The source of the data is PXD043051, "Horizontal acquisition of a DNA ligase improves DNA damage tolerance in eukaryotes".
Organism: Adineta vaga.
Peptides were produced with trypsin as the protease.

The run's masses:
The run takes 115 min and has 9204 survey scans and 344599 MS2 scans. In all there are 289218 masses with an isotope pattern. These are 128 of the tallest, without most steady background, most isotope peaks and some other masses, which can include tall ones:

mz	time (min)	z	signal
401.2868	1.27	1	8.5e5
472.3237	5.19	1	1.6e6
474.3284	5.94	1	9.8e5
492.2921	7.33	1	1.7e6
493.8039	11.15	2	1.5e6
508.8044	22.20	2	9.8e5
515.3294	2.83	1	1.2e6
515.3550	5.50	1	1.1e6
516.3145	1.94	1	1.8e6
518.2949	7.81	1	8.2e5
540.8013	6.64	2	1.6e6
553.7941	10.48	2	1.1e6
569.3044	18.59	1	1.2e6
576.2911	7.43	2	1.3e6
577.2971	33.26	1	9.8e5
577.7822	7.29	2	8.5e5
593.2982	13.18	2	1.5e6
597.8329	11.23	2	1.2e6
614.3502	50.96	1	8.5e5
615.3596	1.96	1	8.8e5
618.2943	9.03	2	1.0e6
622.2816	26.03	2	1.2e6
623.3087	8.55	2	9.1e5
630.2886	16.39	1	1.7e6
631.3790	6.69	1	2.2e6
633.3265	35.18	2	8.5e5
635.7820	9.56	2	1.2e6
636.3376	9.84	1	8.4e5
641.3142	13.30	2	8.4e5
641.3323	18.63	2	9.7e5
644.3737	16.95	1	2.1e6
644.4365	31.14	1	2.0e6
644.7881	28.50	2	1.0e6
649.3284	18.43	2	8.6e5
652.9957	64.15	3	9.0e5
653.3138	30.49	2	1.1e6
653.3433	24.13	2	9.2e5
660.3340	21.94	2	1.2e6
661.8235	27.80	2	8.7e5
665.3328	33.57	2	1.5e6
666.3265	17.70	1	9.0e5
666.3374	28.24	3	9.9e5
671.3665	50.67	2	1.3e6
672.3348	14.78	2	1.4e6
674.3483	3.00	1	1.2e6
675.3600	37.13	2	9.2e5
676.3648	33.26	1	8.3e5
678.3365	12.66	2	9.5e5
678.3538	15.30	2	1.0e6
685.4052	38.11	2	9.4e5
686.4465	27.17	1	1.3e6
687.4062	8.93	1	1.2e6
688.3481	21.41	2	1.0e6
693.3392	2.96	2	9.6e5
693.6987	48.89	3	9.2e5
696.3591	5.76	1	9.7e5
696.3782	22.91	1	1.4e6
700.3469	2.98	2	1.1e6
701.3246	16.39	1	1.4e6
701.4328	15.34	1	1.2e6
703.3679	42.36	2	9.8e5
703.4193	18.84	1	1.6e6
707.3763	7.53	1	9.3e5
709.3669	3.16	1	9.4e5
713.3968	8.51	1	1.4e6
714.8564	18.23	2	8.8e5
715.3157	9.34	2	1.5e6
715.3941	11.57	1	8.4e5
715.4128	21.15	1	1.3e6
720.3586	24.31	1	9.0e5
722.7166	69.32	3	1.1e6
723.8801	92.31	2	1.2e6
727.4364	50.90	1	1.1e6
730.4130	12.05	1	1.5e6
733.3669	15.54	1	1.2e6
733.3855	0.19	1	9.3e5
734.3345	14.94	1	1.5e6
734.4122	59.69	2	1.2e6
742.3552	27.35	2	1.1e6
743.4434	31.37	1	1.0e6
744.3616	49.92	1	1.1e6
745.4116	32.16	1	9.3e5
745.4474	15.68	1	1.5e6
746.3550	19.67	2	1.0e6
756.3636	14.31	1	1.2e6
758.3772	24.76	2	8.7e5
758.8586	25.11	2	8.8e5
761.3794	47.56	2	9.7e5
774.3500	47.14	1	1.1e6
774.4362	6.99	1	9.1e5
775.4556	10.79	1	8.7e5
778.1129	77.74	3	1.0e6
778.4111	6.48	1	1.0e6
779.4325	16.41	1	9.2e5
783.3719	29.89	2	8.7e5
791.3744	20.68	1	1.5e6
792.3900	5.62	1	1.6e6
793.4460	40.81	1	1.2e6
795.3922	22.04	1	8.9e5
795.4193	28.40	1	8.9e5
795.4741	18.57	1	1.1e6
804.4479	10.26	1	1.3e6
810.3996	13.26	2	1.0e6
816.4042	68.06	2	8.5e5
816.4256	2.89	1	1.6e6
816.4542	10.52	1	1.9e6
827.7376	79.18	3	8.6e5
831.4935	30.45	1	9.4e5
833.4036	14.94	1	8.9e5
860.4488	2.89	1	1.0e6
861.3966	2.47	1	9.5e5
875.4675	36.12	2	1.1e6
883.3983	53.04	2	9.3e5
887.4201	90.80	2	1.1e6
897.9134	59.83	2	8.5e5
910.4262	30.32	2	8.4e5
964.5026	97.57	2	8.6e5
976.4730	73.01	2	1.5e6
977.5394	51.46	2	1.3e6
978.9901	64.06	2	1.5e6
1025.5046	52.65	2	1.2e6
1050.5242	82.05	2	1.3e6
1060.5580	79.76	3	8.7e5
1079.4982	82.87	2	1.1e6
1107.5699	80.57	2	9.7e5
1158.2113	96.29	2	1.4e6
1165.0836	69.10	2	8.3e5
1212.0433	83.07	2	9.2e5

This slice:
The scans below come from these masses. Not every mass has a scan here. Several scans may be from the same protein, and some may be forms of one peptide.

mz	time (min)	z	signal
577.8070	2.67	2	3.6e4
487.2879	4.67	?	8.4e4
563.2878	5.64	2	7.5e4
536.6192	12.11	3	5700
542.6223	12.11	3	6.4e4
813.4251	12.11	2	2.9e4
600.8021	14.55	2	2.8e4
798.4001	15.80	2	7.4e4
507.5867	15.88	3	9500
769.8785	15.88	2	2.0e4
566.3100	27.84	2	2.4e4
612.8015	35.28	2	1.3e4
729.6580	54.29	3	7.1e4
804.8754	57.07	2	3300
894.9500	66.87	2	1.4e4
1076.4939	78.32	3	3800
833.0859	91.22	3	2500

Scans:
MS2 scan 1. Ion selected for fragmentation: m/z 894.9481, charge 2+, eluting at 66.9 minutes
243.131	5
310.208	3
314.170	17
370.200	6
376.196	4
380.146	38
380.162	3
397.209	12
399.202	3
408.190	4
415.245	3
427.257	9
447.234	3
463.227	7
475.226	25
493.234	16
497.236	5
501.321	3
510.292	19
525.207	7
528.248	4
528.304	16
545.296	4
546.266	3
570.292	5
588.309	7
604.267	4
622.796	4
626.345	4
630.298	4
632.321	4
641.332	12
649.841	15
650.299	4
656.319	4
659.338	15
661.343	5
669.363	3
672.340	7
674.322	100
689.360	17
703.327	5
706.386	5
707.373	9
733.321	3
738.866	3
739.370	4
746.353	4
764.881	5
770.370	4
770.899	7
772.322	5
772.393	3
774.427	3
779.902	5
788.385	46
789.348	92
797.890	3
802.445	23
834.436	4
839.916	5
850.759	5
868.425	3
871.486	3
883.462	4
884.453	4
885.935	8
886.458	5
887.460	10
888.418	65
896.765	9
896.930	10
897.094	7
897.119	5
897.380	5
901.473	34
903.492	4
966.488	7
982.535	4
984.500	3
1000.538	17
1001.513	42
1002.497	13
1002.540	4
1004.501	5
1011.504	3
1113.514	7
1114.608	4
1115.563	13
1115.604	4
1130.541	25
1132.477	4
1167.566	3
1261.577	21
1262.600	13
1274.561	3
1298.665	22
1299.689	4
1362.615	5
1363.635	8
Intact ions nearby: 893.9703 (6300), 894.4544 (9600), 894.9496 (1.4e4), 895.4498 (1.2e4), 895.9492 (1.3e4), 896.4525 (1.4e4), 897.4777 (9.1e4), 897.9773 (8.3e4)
Annotation:
mz,ion
376.196,y3 +SNR
463.227,y4 +S
674.322,y6 +PN
789.348,y7 +D
888.418,y8 +V
1001.513,y9 +L
1130.541,y10 +E
1261.577,y11 +M
1362.615,y12 +T
314.170,b3 +IAE
427.257,b4 +L
528.304,b5 +T
659.338,b6 +M
788.385,b7 +E
901.473,b8 +L
1000.538,b9 +V
1115.563,b10 +D
656.319,y6-18
772.322,y7-17
1113.514,y10-17
510.292,b5-18
641.332,b6-18
770.370,b7-18
883.462,b8-18
982.535,b9-18
885.935,p-18(2+)
475.226,internal ELTM
Proposed sequence: IAELTMELVDPNSSNR
Est. probability: 0.99
Not ruled out: none
Protein: Uncharacterized protein (JYZ213_LOCUS24134, A0A814T0A0, Adineta steineri)

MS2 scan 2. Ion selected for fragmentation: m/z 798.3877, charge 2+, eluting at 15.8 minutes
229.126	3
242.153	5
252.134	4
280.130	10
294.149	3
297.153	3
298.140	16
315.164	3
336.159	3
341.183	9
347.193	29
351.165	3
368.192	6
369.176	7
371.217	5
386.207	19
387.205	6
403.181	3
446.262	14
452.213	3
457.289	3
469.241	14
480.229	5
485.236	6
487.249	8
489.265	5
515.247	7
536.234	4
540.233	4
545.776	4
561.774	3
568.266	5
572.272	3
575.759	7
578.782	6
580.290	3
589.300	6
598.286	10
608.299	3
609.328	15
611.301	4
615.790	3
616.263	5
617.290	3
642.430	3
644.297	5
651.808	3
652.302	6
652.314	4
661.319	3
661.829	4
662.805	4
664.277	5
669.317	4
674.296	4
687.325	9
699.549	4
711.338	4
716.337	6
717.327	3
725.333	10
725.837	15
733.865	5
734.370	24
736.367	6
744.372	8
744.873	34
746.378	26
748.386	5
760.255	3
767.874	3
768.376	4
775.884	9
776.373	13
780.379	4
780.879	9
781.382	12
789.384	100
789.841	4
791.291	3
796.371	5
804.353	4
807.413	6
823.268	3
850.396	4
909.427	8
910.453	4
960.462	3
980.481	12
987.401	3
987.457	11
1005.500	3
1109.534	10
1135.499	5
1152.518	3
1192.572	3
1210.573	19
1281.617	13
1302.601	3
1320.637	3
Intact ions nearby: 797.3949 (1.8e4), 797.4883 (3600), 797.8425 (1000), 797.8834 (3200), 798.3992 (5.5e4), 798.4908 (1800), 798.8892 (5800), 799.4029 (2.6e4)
Annotation:
mz,ion
347.193,y3 +AEK
446.262,y4 +V
609.328,y5 +Y
746.378,y6 +H
980.481,y8 +AY
1109.534,y9 +E
1210.573,y10 +T
1281.617,y11 +A
733.865,y12(2+) +K(cam)
315.164,b2 +EK(cam)
386.207,b3 +A
487.249,b4 +T
687.325,b6 +EA
850.396,b7 +Y
987.457,b8 +H
575.759,b9(2+) +Y
1320.637,b11 +VA
725.333,b12(2+) +E
1192.572,y10-18
297.153,b2-18
298.140,b2-17
368.192,b3-18
369.176,b3-17
469.241,b4-18
598.286,b5-18
669.317,b6-18
1302.601,b11-18
651.808,b11-18(2+)
652.302,b11-17(2+)
716.337,b12-18(2+)
789.384,p-18(2+)
652.314,b11-18(2+) 13C
725.837,b12(2+) 13C
Proposed sequence: EK(cam)ATEAYHYVAEK
Est. probability: 0.70
Not ruled out: something unlisted (0.30)
Protein: DAGKc domain-containing protein (VCS650_LOCUS8526, A0A813YL86, Adineta steineri), if the peptide is right

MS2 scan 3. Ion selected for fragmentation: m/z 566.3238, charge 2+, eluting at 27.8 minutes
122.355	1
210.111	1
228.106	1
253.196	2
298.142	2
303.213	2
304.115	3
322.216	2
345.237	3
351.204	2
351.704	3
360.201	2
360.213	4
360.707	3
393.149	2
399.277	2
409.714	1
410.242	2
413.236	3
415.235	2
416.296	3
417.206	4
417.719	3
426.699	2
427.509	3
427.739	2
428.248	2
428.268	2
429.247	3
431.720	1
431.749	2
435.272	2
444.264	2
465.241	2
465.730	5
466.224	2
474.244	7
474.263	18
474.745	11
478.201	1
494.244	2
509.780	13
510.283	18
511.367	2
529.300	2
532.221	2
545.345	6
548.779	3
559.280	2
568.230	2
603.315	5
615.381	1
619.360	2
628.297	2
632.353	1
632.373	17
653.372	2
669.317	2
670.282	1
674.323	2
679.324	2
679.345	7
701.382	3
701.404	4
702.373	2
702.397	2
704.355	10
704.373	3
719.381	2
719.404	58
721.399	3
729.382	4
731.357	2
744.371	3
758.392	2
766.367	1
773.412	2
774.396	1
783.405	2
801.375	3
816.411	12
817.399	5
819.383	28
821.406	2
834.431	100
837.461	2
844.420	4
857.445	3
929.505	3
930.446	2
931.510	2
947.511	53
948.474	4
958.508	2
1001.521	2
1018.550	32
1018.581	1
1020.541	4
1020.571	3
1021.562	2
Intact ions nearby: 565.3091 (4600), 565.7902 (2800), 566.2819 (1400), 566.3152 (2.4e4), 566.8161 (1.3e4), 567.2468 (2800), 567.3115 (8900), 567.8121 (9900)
Annotation:
mz,ion
303.213,y2 +KR
416.296,y3 +L
545.345,y4 +E
632.373,y5 +S
719.404,y6 +S
360.201,y6(2+)
834.431,y7 +D
417.719,y7(2+)
947.511,y8 +I
474.263,y8(2+)
1018.550,y9 +A
509.780,y9(2+)
413.236,b4
399.277,y3-17
702.373,y6-17
351.204,y6-18(2+)
816.411,y7-18
817.399,y7-17
929.505,y8-18
1001.521,y9-17
304.115,internal SSE
Proposed sequence: LAIDSSELKR
Est. probability: 0.99
Not ruled out: none
Protein: Uncharacterized protein (JYZ213_LOCUS24134, A0A814T0A0, Adineta steineri)

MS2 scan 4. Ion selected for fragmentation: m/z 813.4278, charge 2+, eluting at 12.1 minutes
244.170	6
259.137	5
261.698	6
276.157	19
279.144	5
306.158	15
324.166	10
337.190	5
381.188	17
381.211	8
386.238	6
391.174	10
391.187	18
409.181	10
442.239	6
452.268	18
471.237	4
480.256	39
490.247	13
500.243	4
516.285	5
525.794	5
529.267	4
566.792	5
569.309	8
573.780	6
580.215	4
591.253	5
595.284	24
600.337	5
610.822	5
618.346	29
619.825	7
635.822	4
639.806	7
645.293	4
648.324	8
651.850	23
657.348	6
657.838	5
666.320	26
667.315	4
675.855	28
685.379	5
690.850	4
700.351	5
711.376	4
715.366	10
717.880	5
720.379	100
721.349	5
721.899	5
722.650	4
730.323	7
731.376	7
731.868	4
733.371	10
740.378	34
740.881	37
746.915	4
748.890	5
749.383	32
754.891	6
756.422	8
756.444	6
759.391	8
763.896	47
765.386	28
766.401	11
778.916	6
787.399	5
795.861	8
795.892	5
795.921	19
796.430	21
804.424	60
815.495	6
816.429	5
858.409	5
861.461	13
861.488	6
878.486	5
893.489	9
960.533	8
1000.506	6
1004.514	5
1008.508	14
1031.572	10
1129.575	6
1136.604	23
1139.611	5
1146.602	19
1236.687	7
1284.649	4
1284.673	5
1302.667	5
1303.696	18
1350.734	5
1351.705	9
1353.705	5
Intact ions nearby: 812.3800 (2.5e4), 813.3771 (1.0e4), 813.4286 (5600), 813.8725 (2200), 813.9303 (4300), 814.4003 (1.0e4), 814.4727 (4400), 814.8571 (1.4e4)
Annotation:
mz,ion
276.157,y2 +EK
391.187,y3 +D
490.247,y4 +V
618.346,y5 +K
733.371,y6 +D
861.461,y7 +K
960.533,y8 +V
1031.572,y9 +A
516.285,y9(2+)
1146.602,y10 +D
651.850,y12(2+) +GV
720.379,y13(2+) +H
763.896,y14(2+) +S
324.166,b3 +VSH
381.188,b4 +G
480.256,b5 +V
595.284,b6 +D
666.320,b7 +A
765.386,b8 +V
893.489,b9 +K
1008.508,b10 +D
1136.604,b11 +K
675.855,b13(2+) +VD
740.378,b14(2+) +E
600.337,y5-18
715.366,y6-18
1129.575,y10-17
1284.673,y12-18
711.376,y13-18(2+)
754.891,y14-18(2+)
306.158,b3-18
731.376,b14-18(2+)
731.868,b14-17(2+)
804.424,p-18(2+)
409.181,internal HGVD
740.881,b14(2+) 13C
Proposed sequence: VSHGVDAVKDKVDEK
Est. probability: 0.99
Not ruled out: none
Protein: DAGKc domain-containing protein (VCS650_LOCUS8526, A0A813YL86, Adineta steineri)

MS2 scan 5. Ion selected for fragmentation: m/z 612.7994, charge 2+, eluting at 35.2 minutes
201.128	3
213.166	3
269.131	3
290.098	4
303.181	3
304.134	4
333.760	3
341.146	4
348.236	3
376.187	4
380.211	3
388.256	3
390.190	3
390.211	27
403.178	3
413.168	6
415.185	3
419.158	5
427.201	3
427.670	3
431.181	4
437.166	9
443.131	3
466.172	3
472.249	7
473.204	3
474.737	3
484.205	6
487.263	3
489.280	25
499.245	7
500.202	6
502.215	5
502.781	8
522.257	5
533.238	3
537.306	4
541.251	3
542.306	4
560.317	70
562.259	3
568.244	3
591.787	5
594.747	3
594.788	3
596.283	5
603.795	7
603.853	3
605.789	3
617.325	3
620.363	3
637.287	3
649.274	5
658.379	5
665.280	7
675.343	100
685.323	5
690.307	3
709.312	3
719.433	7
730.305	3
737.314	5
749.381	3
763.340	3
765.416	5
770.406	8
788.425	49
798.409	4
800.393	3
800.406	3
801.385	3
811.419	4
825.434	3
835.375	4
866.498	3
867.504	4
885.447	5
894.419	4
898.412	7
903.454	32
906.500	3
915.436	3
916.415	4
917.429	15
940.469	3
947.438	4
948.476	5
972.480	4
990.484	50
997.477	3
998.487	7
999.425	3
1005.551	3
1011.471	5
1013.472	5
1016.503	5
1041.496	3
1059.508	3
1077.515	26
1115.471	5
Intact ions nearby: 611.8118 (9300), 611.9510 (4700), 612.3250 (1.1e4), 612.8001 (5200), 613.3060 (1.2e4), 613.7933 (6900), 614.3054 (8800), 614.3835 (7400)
Annotation:
mz,ion
303.181,y2 +QR
390.211,y3 +S
489.280,y4 +V
560.317,y5 +A
675.343,y6 +D
788.425,y7 +L
903.454,y8 +D
990.484,y9 +S
1077.515,y10 +S
437.166,b4
665.280,b6 +LD
835.375,b8 +AV
472.249,y4-17
542.306,y5-18
770.406,y7-18
885.447,y8-18
972.480,y9-18
1059.508,y10-18
304.134,b3-18
419.158,b4-18
637.287,a6
603.795,p-18(2+)
290.098,internal SSD
415.185,internal DLDA
431.181,internal SDLD
Proposed sequence: FSSDLDAVSQR
Est. probability: 0.99
Not ruled out: none
Protein: Uncharacterized protein (JYZ213_LOCUS24134, A0A814T0A0, Adineta steineri)

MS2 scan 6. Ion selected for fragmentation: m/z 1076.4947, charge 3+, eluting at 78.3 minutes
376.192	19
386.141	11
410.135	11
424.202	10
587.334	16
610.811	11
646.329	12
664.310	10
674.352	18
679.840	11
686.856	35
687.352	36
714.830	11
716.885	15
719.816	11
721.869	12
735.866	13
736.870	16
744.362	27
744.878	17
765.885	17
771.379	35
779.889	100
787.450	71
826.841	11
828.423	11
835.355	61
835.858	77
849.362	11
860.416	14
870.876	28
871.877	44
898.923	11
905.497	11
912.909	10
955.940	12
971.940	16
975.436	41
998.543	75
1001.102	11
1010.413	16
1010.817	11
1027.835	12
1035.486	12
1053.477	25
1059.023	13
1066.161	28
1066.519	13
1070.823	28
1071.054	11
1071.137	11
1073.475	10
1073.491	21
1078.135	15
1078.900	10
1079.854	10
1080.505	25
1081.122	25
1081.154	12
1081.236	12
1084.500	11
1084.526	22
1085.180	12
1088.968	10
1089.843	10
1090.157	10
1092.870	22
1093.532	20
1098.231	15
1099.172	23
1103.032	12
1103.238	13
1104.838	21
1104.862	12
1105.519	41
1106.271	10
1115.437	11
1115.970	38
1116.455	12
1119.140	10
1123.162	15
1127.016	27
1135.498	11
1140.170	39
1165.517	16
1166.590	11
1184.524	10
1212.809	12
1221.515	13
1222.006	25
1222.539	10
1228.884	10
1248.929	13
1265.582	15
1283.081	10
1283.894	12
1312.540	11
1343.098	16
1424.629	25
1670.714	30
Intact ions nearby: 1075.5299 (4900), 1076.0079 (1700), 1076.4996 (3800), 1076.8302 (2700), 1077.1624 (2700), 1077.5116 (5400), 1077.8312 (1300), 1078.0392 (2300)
Annotation:
mz,ion
860.416,y7
975.436,y8 +D
835.355,y14(2+)
870.876,y15(2+) +A
587.334,b5
674.352,b6 +S
787.450,b7 +L
998.543,b9 +PN
686.856,b12(2+) +PNY
744.362,b13(2+) +D
779.889,b14(2+) +A
828.423,b15(2+) +P
971.940,b18(2+) +DGD
1053.477,b19(2+) +Y
1127.016,b20(2+) +F
1184.524,b21(2+) +D
826.841,y14-17(2+)
1312.540,y23-17(2+)
735.866,b13-17(2+)
771.379,b14-17(2+)
1070.823,p-17(3+)
687.352,b12(2+) 13C
835.858,y14(2+) 13C
Proposed sequence: RGPLYSLPNPNYDAPDGDYFDTTNYFSK
Est. probability: 0.90
Not ruled out: none
Protein: Large ribosomal subunit protein mL40 (EDS130_LOCUS16054, A0A814IGE4, Adineta ricciae)

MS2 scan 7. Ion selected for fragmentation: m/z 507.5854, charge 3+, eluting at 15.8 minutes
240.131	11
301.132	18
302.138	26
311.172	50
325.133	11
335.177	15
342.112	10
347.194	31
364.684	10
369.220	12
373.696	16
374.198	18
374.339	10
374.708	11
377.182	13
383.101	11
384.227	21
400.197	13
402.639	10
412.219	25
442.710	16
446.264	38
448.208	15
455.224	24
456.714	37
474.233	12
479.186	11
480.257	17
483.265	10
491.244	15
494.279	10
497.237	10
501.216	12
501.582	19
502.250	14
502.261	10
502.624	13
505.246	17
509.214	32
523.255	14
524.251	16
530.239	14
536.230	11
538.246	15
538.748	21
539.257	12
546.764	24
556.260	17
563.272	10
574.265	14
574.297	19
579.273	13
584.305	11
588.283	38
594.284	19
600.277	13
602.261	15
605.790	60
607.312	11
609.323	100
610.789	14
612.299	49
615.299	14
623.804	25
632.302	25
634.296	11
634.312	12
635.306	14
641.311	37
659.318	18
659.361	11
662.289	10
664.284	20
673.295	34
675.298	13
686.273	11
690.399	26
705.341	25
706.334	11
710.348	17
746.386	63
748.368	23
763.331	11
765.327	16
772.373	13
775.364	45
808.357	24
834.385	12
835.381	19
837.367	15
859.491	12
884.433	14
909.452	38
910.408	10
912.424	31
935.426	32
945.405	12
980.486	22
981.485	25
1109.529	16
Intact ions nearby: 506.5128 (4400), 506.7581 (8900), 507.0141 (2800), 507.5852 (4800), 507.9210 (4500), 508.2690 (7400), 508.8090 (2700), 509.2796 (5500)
Annotation:
mz,ion
347.194,y3 +AEK
446.264,y4 +V
609.323,y5 +Y
746.386,y6 +H
373.696,y6(2+)
909.452,y7 +Y
455.224,y7(2+)
980.486,y8 +A
1109.529,y9 +E
605.790,y10(2+) +T
641.311,y11(2+) +A
240.131,b2 +(pyro)-EK
311.172,b3 +A
412.219,b4 +T
612.299,b6 +EA
775.364,b7 +Y
912.424,b8 +H
456.714,b8(2+)
538.246,b9(2+) +Y
632.302,y11-18(2+)
523.255,b5-18
594.284,b6-18
448.208,b8-17(2+)
579.273,b10-17(2+)
384.227,a4
584.305,a6
884.433,a8
501.582,p-18(3+)
301.132,internal YH
302.138,internal ATE
400.197,internal HYV
981.485,y8 13C
Proposed sequence: (pyro)-EKATEAYHYVAEK
Est. probability: 0.75
Not ruled out: something unlisted (0.25)
Protein: DAGKc domain-containing protein (VCS650_LOCUS8526, A0A813YL86, Adineta steineri), if the peptide is right

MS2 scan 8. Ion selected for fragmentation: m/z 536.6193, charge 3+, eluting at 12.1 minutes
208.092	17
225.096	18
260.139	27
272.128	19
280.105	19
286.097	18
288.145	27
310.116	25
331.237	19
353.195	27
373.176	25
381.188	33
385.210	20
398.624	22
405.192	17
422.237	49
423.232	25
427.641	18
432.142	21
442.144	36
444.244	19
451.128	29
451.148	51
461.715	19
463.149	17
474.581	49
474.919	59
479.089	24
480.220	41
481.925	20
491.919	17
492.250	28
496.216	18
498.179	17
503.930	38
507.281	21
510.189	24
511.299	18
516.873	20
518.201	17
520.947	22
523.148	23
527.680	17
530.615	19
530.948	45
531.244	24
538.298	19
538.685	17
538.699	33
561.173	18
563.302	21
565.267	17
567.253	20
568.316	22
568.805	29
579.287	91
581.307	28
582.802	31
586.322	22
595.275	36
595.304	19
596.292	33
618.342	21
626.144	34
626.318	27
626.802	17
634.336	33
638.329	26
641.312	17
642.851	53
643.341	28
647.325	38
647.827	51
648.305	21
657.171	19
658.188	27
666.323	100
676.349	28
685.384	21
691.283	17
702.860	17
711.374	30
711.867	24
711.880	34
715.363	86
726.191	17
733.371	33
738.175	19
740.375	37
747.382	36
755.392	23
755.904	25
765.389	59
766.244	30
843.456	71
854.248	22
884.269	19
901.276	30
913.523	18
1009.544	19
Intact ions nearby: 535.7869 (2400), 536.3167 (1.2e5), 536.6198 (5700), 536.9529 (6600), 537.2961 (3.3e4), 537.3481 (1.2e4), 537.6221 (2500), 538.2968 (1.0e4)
Annotation: nothing assigned
Proposed sequence: no peptide assigned

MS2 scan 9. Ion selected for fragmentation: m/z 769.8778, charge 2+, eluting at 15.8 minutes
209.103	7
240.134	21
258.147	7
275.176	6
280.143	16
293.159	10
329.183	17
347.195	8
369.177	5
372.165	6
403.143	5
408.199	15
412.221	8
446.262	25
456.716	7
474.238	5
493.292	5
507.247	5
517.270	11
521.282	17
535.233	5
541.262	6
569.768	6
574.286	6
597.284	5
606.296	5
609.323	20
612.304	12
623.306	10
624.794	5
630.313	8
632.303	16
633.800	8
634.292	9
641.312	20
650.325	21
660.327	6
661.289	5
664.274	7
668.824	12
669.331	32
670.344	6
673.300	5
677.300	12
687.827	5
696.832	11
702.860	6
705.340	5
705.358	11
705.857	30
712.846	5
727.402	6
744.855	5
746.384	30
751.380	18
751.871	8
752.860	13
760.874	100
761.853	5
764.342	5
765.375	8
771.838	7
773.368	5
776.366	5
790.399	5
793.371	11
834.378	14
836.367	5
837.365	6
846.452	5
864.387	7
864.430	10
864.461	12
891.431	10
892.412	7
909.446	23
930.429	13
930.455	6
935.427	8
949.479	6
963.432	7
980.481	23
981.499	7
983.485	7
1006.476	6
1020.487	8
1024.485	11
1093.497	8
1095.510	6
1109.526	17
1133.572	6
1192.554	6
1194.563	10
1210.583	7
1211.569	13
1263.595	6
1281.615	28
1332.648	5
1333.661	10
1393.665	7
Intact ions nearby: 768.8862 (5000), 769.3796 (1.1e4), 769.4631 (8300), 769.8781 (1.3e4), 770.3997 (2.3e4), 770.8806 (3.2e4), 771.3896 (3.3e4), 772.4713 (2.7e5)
Annotation:
mz,ion
347.195,y3 +AEK
446.262,y4 +V
609.323,y5 +Y
746.384,y6 +H
909.446,y7 +Y
980.481,y8 +A
1109.526,y9 +E
1210.583,y10 +T
1281.615,y11 +A
641.312,y11(2+)
705.358,y12(2+) +K
258.147,b2 +EK
329.183,b3 +A
630.313,b6 +TEA
793.371,b7 +Y
930.429,b8 +H
1093.497,b9 +Y
1192.554,b10 +V
1263.595,b11 +A
632.303,b11(2+)
696.832,b12(2+) +E
891.431,y7-18
892.412,y7-17
597.284,y10-17(2+)
240.134,b2-18
412.221,b4-18
541.262,b5-18
612.304,b6-18
456.716,b8-18(2+)
623.306,b11-18(2+)
687.827,b12-18(2+)
765.375,a7
760.874,p-18(2+)
372.165,internal AYH
535.233,internal AYHY
Proposed sequence: EKATEAYHYVAEK
Est. probability: 0.99
Not ruled out: none
Protein: DAGKc domain-containing protein (VCS650_LOCUS8526, A0A813YL86, Adineta steineri)

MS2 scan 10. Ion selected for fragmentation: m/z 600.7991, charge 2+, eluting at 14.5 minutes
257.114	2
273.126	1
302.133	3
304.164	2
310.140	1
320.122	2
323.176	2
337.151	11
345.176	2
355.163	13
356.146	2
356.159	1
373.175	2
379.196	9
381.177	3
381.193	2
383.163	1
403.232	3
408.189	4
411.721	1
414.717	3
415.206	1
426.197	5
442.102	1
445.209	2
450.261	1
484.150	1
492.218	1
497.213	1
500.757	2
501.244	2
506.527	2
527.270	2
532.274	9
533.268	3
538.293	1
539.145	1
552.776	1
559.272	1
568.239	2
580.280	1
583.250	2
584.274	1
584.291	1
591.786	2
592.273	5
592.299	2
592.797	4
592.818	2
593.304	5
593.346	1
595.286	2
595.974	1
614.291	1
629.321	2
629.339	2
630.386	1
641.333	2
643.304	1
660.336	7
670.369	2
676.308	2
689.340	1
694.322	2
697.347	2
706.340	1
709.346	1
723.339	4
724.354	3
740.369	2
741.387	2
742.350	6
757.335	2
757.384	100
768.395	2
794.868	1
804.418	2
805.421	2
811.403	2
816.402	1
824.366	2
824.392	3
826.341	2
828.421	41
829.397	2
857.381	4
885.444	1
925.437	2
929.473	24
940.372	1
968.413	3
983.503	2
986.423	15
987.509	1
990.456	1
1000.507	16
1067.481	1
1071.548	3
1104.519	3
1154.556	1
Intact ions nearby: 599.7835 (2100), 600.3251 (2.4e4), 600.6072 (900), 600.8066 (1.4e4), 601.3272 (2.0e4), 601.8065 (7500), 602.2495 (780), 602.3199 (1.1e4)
Annotation:
mz,ion
304.164,y2 +ER
403.232,y3 +V
532.274,y4 +E
660.336,y5 +Q
757.384,y6 +P
379.196,y6(2+)
828.421,y7 +A
414.717,y7(2+)
929.473,y8 +T
1000.507,y9 +A
500.757,y9(2+)
1071.548,y10 +A
373.175,b4
643.304,y5-17
740.369,y6-17
811.403,y7-17
527.270,y10-18(2+)
355.163,b4-18
426.197,b5-18
345.176,a4
591.786,p-18(2+)
Proposed sequence: EAATAPQEVER
Est. probability: 0.99
Not ruled out: none
Protein: a variant or close relative of Uncharacterized protein (JYZ213_LOCUS24134, A0A814T0A0, Adineta steineri)

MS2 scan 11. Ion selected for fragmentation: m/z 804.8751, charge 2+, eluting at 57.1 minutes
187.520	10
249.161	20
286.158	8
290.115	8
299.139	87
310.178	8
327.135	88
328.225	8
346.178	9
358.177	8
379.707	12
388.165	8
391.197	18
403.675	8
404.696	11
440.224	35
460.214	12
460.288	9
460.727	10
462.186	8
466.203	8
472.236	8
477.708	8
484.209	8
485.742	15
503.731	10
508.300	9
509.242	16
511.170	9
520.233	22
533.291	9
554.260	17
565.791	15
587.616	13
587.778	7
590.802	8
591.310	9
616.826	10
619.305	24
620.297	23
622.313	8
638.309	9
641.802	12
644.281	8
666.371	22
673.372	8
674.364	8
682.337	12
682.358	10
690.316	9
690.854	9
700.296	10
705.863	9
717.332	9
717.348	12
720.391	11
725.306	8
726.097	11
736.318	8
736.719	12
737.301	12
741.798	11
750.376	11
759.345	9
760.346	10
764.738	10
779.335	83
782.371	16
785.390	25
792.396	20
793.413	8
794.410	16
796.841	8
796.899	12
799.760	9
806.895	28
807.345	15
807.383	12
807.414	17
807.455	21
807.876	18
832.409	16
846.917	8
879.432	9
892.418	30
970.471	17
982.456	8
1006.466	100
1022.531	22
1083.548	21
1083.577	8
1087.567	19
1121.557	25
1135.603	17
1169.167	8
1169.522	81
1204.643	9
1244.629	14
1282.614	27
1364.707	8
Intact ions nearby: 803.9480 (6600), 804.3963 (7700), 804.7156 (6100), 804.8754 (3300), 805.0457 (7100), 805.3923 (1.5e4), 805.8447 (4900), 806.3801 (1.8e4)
Annotation:
mz,ion
391.197,y3 +SER
520.233,y4 +E
619.305,y5 +V
779.335,y6 +C(cam)
892.418,y7 +L
1006.466,y8 +N
503.731,y8(2+)
1169.522,y9 +Y
1282.614,y10 +I
641.802,y10(2+)
327.135,b2 +YY
440.224,b3 +I
717.332,b5 +YN
700.296,b5-17
299.139,a2
388.165,internal NLC(cam)
554.260,internal YIYN
Proposed sequence: YYIYNLC(cam)VESER
Est. probability: 0.99
Not ruled out: none
Protein: Phosphatidylinositol 3,4,5-trisphosphate 3-phosphatase and dual-specificity protein phosphatase PTEN (EDS130_LOCUS27913, A0A814ZTM9, Adineta ricciae)

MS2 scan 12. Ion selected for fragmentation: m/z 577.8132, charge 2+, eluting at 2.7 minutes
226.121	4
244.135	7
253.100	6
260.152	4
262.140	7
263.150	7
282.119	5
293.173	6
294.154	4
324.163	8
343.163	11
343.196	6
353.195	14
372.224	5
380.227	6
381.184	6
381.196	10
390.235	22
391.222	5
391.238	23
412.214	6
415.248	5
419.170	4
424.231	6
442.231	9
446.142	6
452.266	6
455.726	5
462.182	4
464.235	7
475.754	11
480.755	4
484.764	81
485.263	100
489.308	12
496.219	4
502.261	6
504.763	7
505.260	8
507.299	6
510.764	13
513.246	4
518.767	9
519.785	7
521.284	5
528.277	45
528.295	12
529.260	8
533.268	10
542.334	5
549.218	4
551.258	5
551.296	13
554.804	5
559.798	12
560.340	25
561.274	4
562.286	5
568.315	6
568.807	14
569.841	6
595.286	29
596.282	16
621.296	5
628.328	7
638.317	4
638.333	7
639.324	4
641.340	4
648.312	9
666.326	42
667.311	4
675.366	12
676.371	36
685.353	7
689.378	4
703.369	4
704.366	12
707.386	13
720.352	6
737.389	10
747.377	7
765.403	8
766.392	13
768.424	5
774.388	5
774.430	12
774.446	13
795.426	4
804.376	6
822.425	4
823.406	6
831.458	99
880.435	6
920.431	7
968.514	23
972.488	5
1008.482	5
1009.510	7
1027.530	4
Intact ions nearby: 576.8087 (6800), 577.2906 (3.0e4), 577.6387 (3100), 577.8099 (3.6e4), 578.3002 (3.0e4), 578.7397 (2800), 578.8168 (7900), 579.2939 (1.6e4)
Relative to scan 4, this peptide measures about 471.23 Da lighter. The peaks in common include scan 4's b3, b4, b6, b7 and b8. Shifted by that mass, divided by the ion's charge: that scan's b14(2+) to 504.763 (b10(2+) here), y6 to 262.140 (y2 here), y7 to 390.235 (y3 here), y8 to 489.308 (y4 here), y9 to 560.340 (y5 here).
Annotation:
mz,ion
262.140,y2 +DK
390.235,y3 +K
489.308,y4 +V
560.340,y5 +A
675.366,y6 +D
774.430,y7 +V
831.458,y8 +G
968.514,y9 +H
484.764,y9(2+)
528.277,y10(2+) +S
324.163,b3 +VSH
381.184,b4 +G
595.286,b6 +VD
666.326,b7 +A
765.403,b8 +V
504.763,b10(2+) +KD
372.224,y3-18
542.334,y5-18
475.754,y9-18(2+)
648.312,b7-18
747.377,b8-18
353.195,a4
568.807,p-18(2+)
282.119,internal SHG
294.154,internal HGV
343.163,internal GVDA
343.196,internal VKD
505.260,b10(2+) 13C
Proposed sequence: VSHGVDAVKDK
Est. probability: 0.99
Not ruled out: none
Protein: DAGKc domain-containing protein (VCS650_LOCUS8526, A0A813YL86, Adineta steineri)

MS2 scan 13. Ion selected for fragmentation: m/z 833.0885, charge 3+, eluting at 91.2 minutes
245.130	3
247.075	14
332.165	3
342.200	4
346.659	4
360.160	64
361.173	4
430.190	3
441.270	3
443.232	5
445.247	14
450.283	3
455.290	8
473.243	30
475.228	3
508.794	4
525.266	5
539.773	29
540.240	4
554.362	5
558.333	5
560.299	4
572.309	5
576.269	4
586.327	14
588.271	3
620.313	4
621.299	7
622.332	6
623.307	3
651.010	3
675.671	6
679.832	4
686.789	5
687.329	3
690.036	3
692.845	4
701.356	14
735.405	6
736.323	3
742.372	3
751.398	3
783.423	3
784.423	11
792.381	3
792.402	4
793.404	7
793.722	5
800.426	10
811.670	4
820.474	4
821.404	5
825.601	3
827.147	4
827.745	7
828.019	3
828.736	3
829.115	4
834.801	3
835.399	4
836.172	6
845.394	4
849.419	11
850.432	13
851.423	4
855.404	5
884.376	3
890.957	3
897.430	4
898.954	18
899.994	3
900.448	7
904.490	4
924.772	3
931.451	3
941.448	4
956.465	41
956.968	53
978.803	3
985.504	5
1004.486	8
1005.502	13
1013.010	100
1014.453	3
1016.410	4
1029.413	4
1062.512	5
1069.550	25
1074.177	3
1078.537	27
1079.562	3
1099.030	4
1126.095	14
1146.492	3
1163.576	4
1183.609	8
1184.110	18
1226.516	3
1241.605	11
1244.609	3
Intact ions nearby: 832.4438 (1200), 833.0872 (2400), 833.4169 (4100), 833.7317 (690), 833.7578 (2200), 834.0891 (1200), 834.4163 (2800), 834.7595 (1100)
Annotation: nothing assigned
Proposed sequence: not identified

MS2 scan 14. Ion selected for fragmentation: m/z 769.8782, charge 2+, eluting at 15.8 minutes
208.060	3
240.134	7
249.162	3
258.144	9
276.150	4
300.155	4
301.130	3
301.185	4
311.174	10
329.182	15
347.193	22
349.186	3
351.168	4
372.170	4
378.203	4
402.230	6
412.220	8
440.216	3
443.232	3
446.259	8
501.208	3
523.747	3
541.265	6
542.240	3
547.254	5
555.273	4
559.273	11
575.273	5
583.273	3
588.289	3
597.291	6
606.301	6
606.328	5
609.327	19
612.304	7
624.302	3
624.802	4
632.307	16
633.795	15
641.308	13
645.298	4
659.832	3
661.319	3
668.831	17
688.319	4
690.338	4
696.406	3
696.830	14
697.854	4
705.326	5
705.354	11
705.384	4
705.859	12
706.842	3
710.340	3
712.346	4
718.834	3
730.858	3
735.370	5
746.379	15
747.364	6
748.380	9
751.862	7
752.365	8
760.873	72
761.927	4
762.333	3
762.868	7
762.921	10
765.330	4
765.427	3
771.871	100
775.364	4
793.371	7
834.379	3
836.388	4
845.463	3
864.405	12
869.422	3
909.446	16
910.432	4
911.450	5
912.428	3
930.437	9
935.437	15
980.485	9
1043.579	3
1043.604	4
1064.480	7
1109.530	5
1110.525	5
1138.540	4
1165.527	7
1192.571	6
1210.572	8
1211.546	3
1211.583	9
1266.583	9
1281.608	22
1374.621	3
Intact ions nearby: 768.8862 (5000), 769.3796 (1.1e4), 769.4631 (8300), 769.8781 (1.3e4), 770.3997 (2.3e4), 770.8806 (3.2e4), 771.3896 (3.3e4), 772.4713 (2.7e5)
The same precursor as scan 9 and at about the same time. Recurring here: scan 9's y6, y7, y8, y9, y10, y11, y11(2+) and y12(2+).
Annotation:
mz,ion
347.193,y3 +AEK
446.259,y4 +V
609.327,y5 +Y
746.379,y6 +H
909.446,y7 +Y
980.485,y8 +A
1109.530,y9 +E
555.273,y9(2+)
1210.572,y10 +T
1281.608,y11 +A
641.308,y11(2+)
705.354,y12(2+) +K
258.144,b2 +EK
329.182,b3 +A
559.273,b5 +TE
793.371,b7 +AY
930.437,b8 +H
547.254,b9(2+) +Y
1192.571,b10 +V
632.307,b11(2+) +A
696.830,b12(2+) +E
240.134,b2-18
311.174,b3-18
412.220,b4-18
541.265,b5-18
542.240,b5-17
612.304,b6-18
775.364,b7-18
912.428,b8-18
1374.621,b12-18
688.319,b12-17(2+)
301.185,a3
760.873,p-18(2+)
300.155,internal VAE
301.130,internal YH
372.170,internal AYH
501.208,internal EAYH
705.859,y12(2+) 13C
1110.525,y9 13C
1211.583,y10 13C
Proposed sequence: EKATEAYHYVAEK
Est. probability: 0.99
Not ruled out: none
Protein: DAGKc domain-containing protein (VCS650_LOCUS8526, A0A813YL86, Adineta steineri)

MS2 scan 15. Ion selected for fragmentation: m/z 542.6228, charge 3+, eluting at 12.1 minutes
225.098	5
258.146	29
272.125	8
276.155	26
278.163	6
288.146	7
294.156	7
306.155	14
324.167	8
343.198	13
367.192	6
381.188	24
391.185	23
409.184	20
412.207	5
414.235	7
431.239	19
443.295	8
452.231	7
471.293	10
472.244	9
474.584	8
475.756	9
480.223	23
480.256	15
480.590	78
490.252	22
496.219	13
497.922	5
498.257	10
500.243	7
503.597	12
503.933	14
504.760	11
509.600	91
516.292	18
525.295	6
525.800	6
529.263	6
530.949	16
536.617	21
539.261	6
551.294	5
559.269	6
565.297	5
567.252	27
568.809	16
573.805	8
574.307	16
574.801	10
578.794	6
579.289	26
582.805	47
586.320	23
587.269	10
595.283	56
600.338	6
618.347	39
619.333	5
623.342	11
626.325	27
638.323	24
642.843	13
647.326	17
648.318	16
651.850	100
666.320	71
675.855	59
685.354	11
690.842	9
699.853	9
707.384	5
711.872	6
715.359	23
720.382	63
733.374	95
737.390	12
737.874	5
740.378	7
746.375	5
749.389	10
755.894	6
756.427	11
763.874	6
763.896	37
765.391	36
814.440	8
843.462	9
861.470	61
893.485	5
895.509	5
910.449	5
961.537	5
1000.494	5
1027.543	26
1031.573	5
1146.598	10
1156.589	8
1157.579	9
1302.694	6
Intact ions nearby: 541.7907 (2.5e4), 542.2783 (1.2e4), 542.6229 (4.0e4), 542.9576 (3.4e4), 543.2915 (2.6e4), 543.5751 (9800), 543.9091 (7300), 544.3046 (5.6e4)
Same neutral mass as scan 4, in a different charge state and at about the same time. Shared peaks include scan 4's y6, y7, y9, y9(2+), y10, y12(2+), y13(2+) and y14(2+).
Annotation:
mz,ion
276.155,y2 +EK
391.185,y3 +D
490.252,y4 +V
618.347,y5 +K
733.374,y6 +D
367.192,y6(2+)
861.470,y7 +K
431.239,y7(2+)
1031.573,y9 +AV
516.292,y9(2+)
1146.598,y10 +D
573.805,y10(2+)
623.342,y11(2+) +V
1302.694,y12 +G
651.850,y12(2+)
720.382,y13(2+) +H
480.590,y13(3+)
763.896,y14(2+) +S
509.600,y14(3+)
324.167,b3 +VSH
381.188,b4 +G
480.256,b5 +V
595.283,b6 +D
666.320,b7 +A
765.391,b8 +V
893.485,b9 +K
504.760,b10(2+) +D
568.809,b11(2+) +K
675.855,b13(2+) +VD
740.378,b14(2+) +E
258.146,y2-18
472.244,y4-18
600.338,y5-18
715.359,y6-18
843.462,y7-18
565.297,y10-17(2+)
642.843,y12-18(2+)
711.872,y13-17(2+)
306.155,b3-18
648.318,b7-18
638.323,a7
737.390,a8
536.617,p-18(3+)
225.098,internal SH
272.125,internal GVD
294.156,internal HGV
343.198,internal VKD
409.184,internal HGVD
414.235,internal DAVK
471.293,internal VKDK
Proposed sequence: VSHGVDAVKDKVDEK
Est. probability: 0.99
Not ruled out: none
Protein: DAGKc domain-containing protein (VCS650_LOCUS8526, A0A813YL86, Adineta steineri)

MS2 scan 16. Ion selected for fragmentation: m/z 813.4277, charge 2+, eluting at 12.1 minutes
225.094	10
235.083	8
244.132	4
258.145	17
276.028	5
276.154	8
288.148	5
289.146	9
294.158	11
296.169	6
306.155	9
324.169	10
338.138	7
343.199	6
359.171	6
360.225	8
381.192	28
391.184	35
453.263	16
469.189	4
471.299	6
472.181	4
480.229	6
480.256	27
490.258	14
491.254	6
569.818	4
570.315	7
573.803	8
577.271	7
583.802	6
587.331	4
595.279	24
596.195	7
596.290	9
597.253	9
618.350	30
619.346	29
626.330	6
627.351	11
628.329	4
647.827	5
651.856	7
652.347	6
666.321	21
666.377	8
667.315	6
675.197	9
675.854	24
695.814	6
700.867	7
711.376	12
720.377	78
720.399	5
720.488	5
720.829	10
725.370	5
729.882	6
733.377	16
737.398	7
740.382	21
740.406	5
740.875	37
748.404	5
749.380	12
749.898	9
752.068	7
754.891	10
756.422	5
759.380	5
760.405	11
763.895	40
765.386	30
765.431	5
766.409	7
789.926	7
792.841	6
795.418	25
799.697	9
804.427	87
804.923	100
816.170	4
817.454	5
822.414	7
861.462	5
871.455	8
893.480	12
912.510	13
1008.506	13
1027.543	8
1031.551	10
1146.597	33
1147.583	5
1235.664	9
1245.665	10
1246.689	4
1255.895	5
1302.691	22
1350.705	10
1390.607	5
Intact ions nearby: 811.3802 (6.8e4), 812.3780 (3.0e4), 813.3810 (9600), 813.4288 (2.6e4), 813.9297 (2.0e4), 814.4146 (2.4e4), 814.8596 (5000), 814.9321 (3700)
Same precursor as scan 4 and at about the same time. The peaks in common include scan 4's y4, y5, y6, y7, y10, y12(2+), y13(2+) and y14(2+).
Annotation:
mz,ion
276.154,y2 +EK
391.184,y3 +D
490.258,y4 +V
618.350,y5 +K
733.377,y6 +D
861.462,y7 +K
1146.597,y10 +DAV
573.803,y10(2+)
1245.665,y11 +V
1302.691,y12 +G
651.856,y12(2+)
720.377,y13(2+) +H
763.895,y14(2+) +S
324.169,b3 +VSH
381.192,b4 +G
480.256,b5 +V
595.279,b6 +D
666.321,b7 +A
765.386,b8 +V
893.480,b9 +K
1008.506,b10 +D
1235.664,b12 +KV
1350.705,b13 +D
675.854,b13(2+)
740.382,b14(2+) +E
258.145,y2-18
711.376,y13-18(2+)
754.891,y14-18(2+)
306.155,b3-18
577.271,b6-18
296.169,a3
737.398,a8
804.427,p-18(2+)
804.923,p-17(2+)
294.158,internal HGV
343.199,internal VKD
Proposed sequence: VSHGVDAVKDKVDEK
Est. probability: 0.99
Not ruled out: none
Protein: DAGKc domain-containing protein (VCS650_LOCUS8526, A0A813YL86, Adineta steineri)

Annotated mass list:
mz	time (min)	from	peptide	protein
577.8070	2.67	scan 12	VSHGVDAVKDK	DAGKc domain-containing protein (A0A813YL86)
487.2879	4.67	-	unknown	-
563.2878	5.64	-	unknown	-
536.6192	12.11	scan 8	unknown	-
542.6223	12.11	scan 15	VSHGVDAVKDKVDEK	DAGKc domain-containing protein (A0A813YL86)
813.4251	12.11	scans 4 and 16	VSHGVDAVKDKVDEK	DAGKc domain-containing protein (A0A813YL86)
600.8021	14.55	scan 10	EAATAPQEVER	a variant or close relative of Uncharacterized protein (A0A814T0A0)
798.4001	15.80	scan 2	EK(cam)ATEAYHYVAEK (uncertain)	DAGKc domain-containing protein (A0A813YL86), if the peptide is right
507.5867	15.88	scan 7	(pyro)-EKATEAYHYVAEK (uncertain)	DAGKc domain-containing protein (A0A813YL86), if the peptide is right
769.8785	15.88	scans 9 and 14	EKATEAYHYVAEK	DAGKc domain-containing protein (A0A813YL86)
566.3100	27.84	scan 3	LAIDSSELKR	Uncharacterized protein (A0A814T0A0)
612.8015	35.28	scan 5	FSSDLDAVSQR	Uncharacterized protein (A0A814T0A0)
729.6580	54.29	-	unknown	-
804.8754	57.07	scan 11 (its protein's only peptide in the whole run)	YYIYNLC(cam)VESER	Phosphatidylinositol 3,4,5-trisphosphate 3-phosphatase and dual-specificity protein phosphatase PTEN (A0A814ZTM9) (rests on one peptide)
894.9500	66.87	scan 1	IAELTMELVDPNSSNR	Uncharacterized protein (A0A814T0A0)
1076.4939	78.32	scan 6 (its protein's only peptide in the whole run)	RGPLYSLPNPNYDAPDGDYFDTTNYFSK	Large ribosomal subunit protein mL40 (A0A814IGE4) (rests on one peptide)
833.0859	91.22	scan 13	unknown	-

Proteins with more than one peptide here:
- Scans 1, 3, 5 and 10: 4 peptides of Uncharacterized protein (JYZ213_LOCUS24134, A0A814T0A0, Adineta steineri) or of its close relatives.
- Scans 4, 9, 12, 14, 15 and 16: 3 peptides of DAGKc domain-containing protein (VCS650_LOCUS8526, A0A813YL86, Adineta steineri). These scans cover residues 213-227 and 280-292 of its 347 residues. Scans 2 and 7 may belong here too.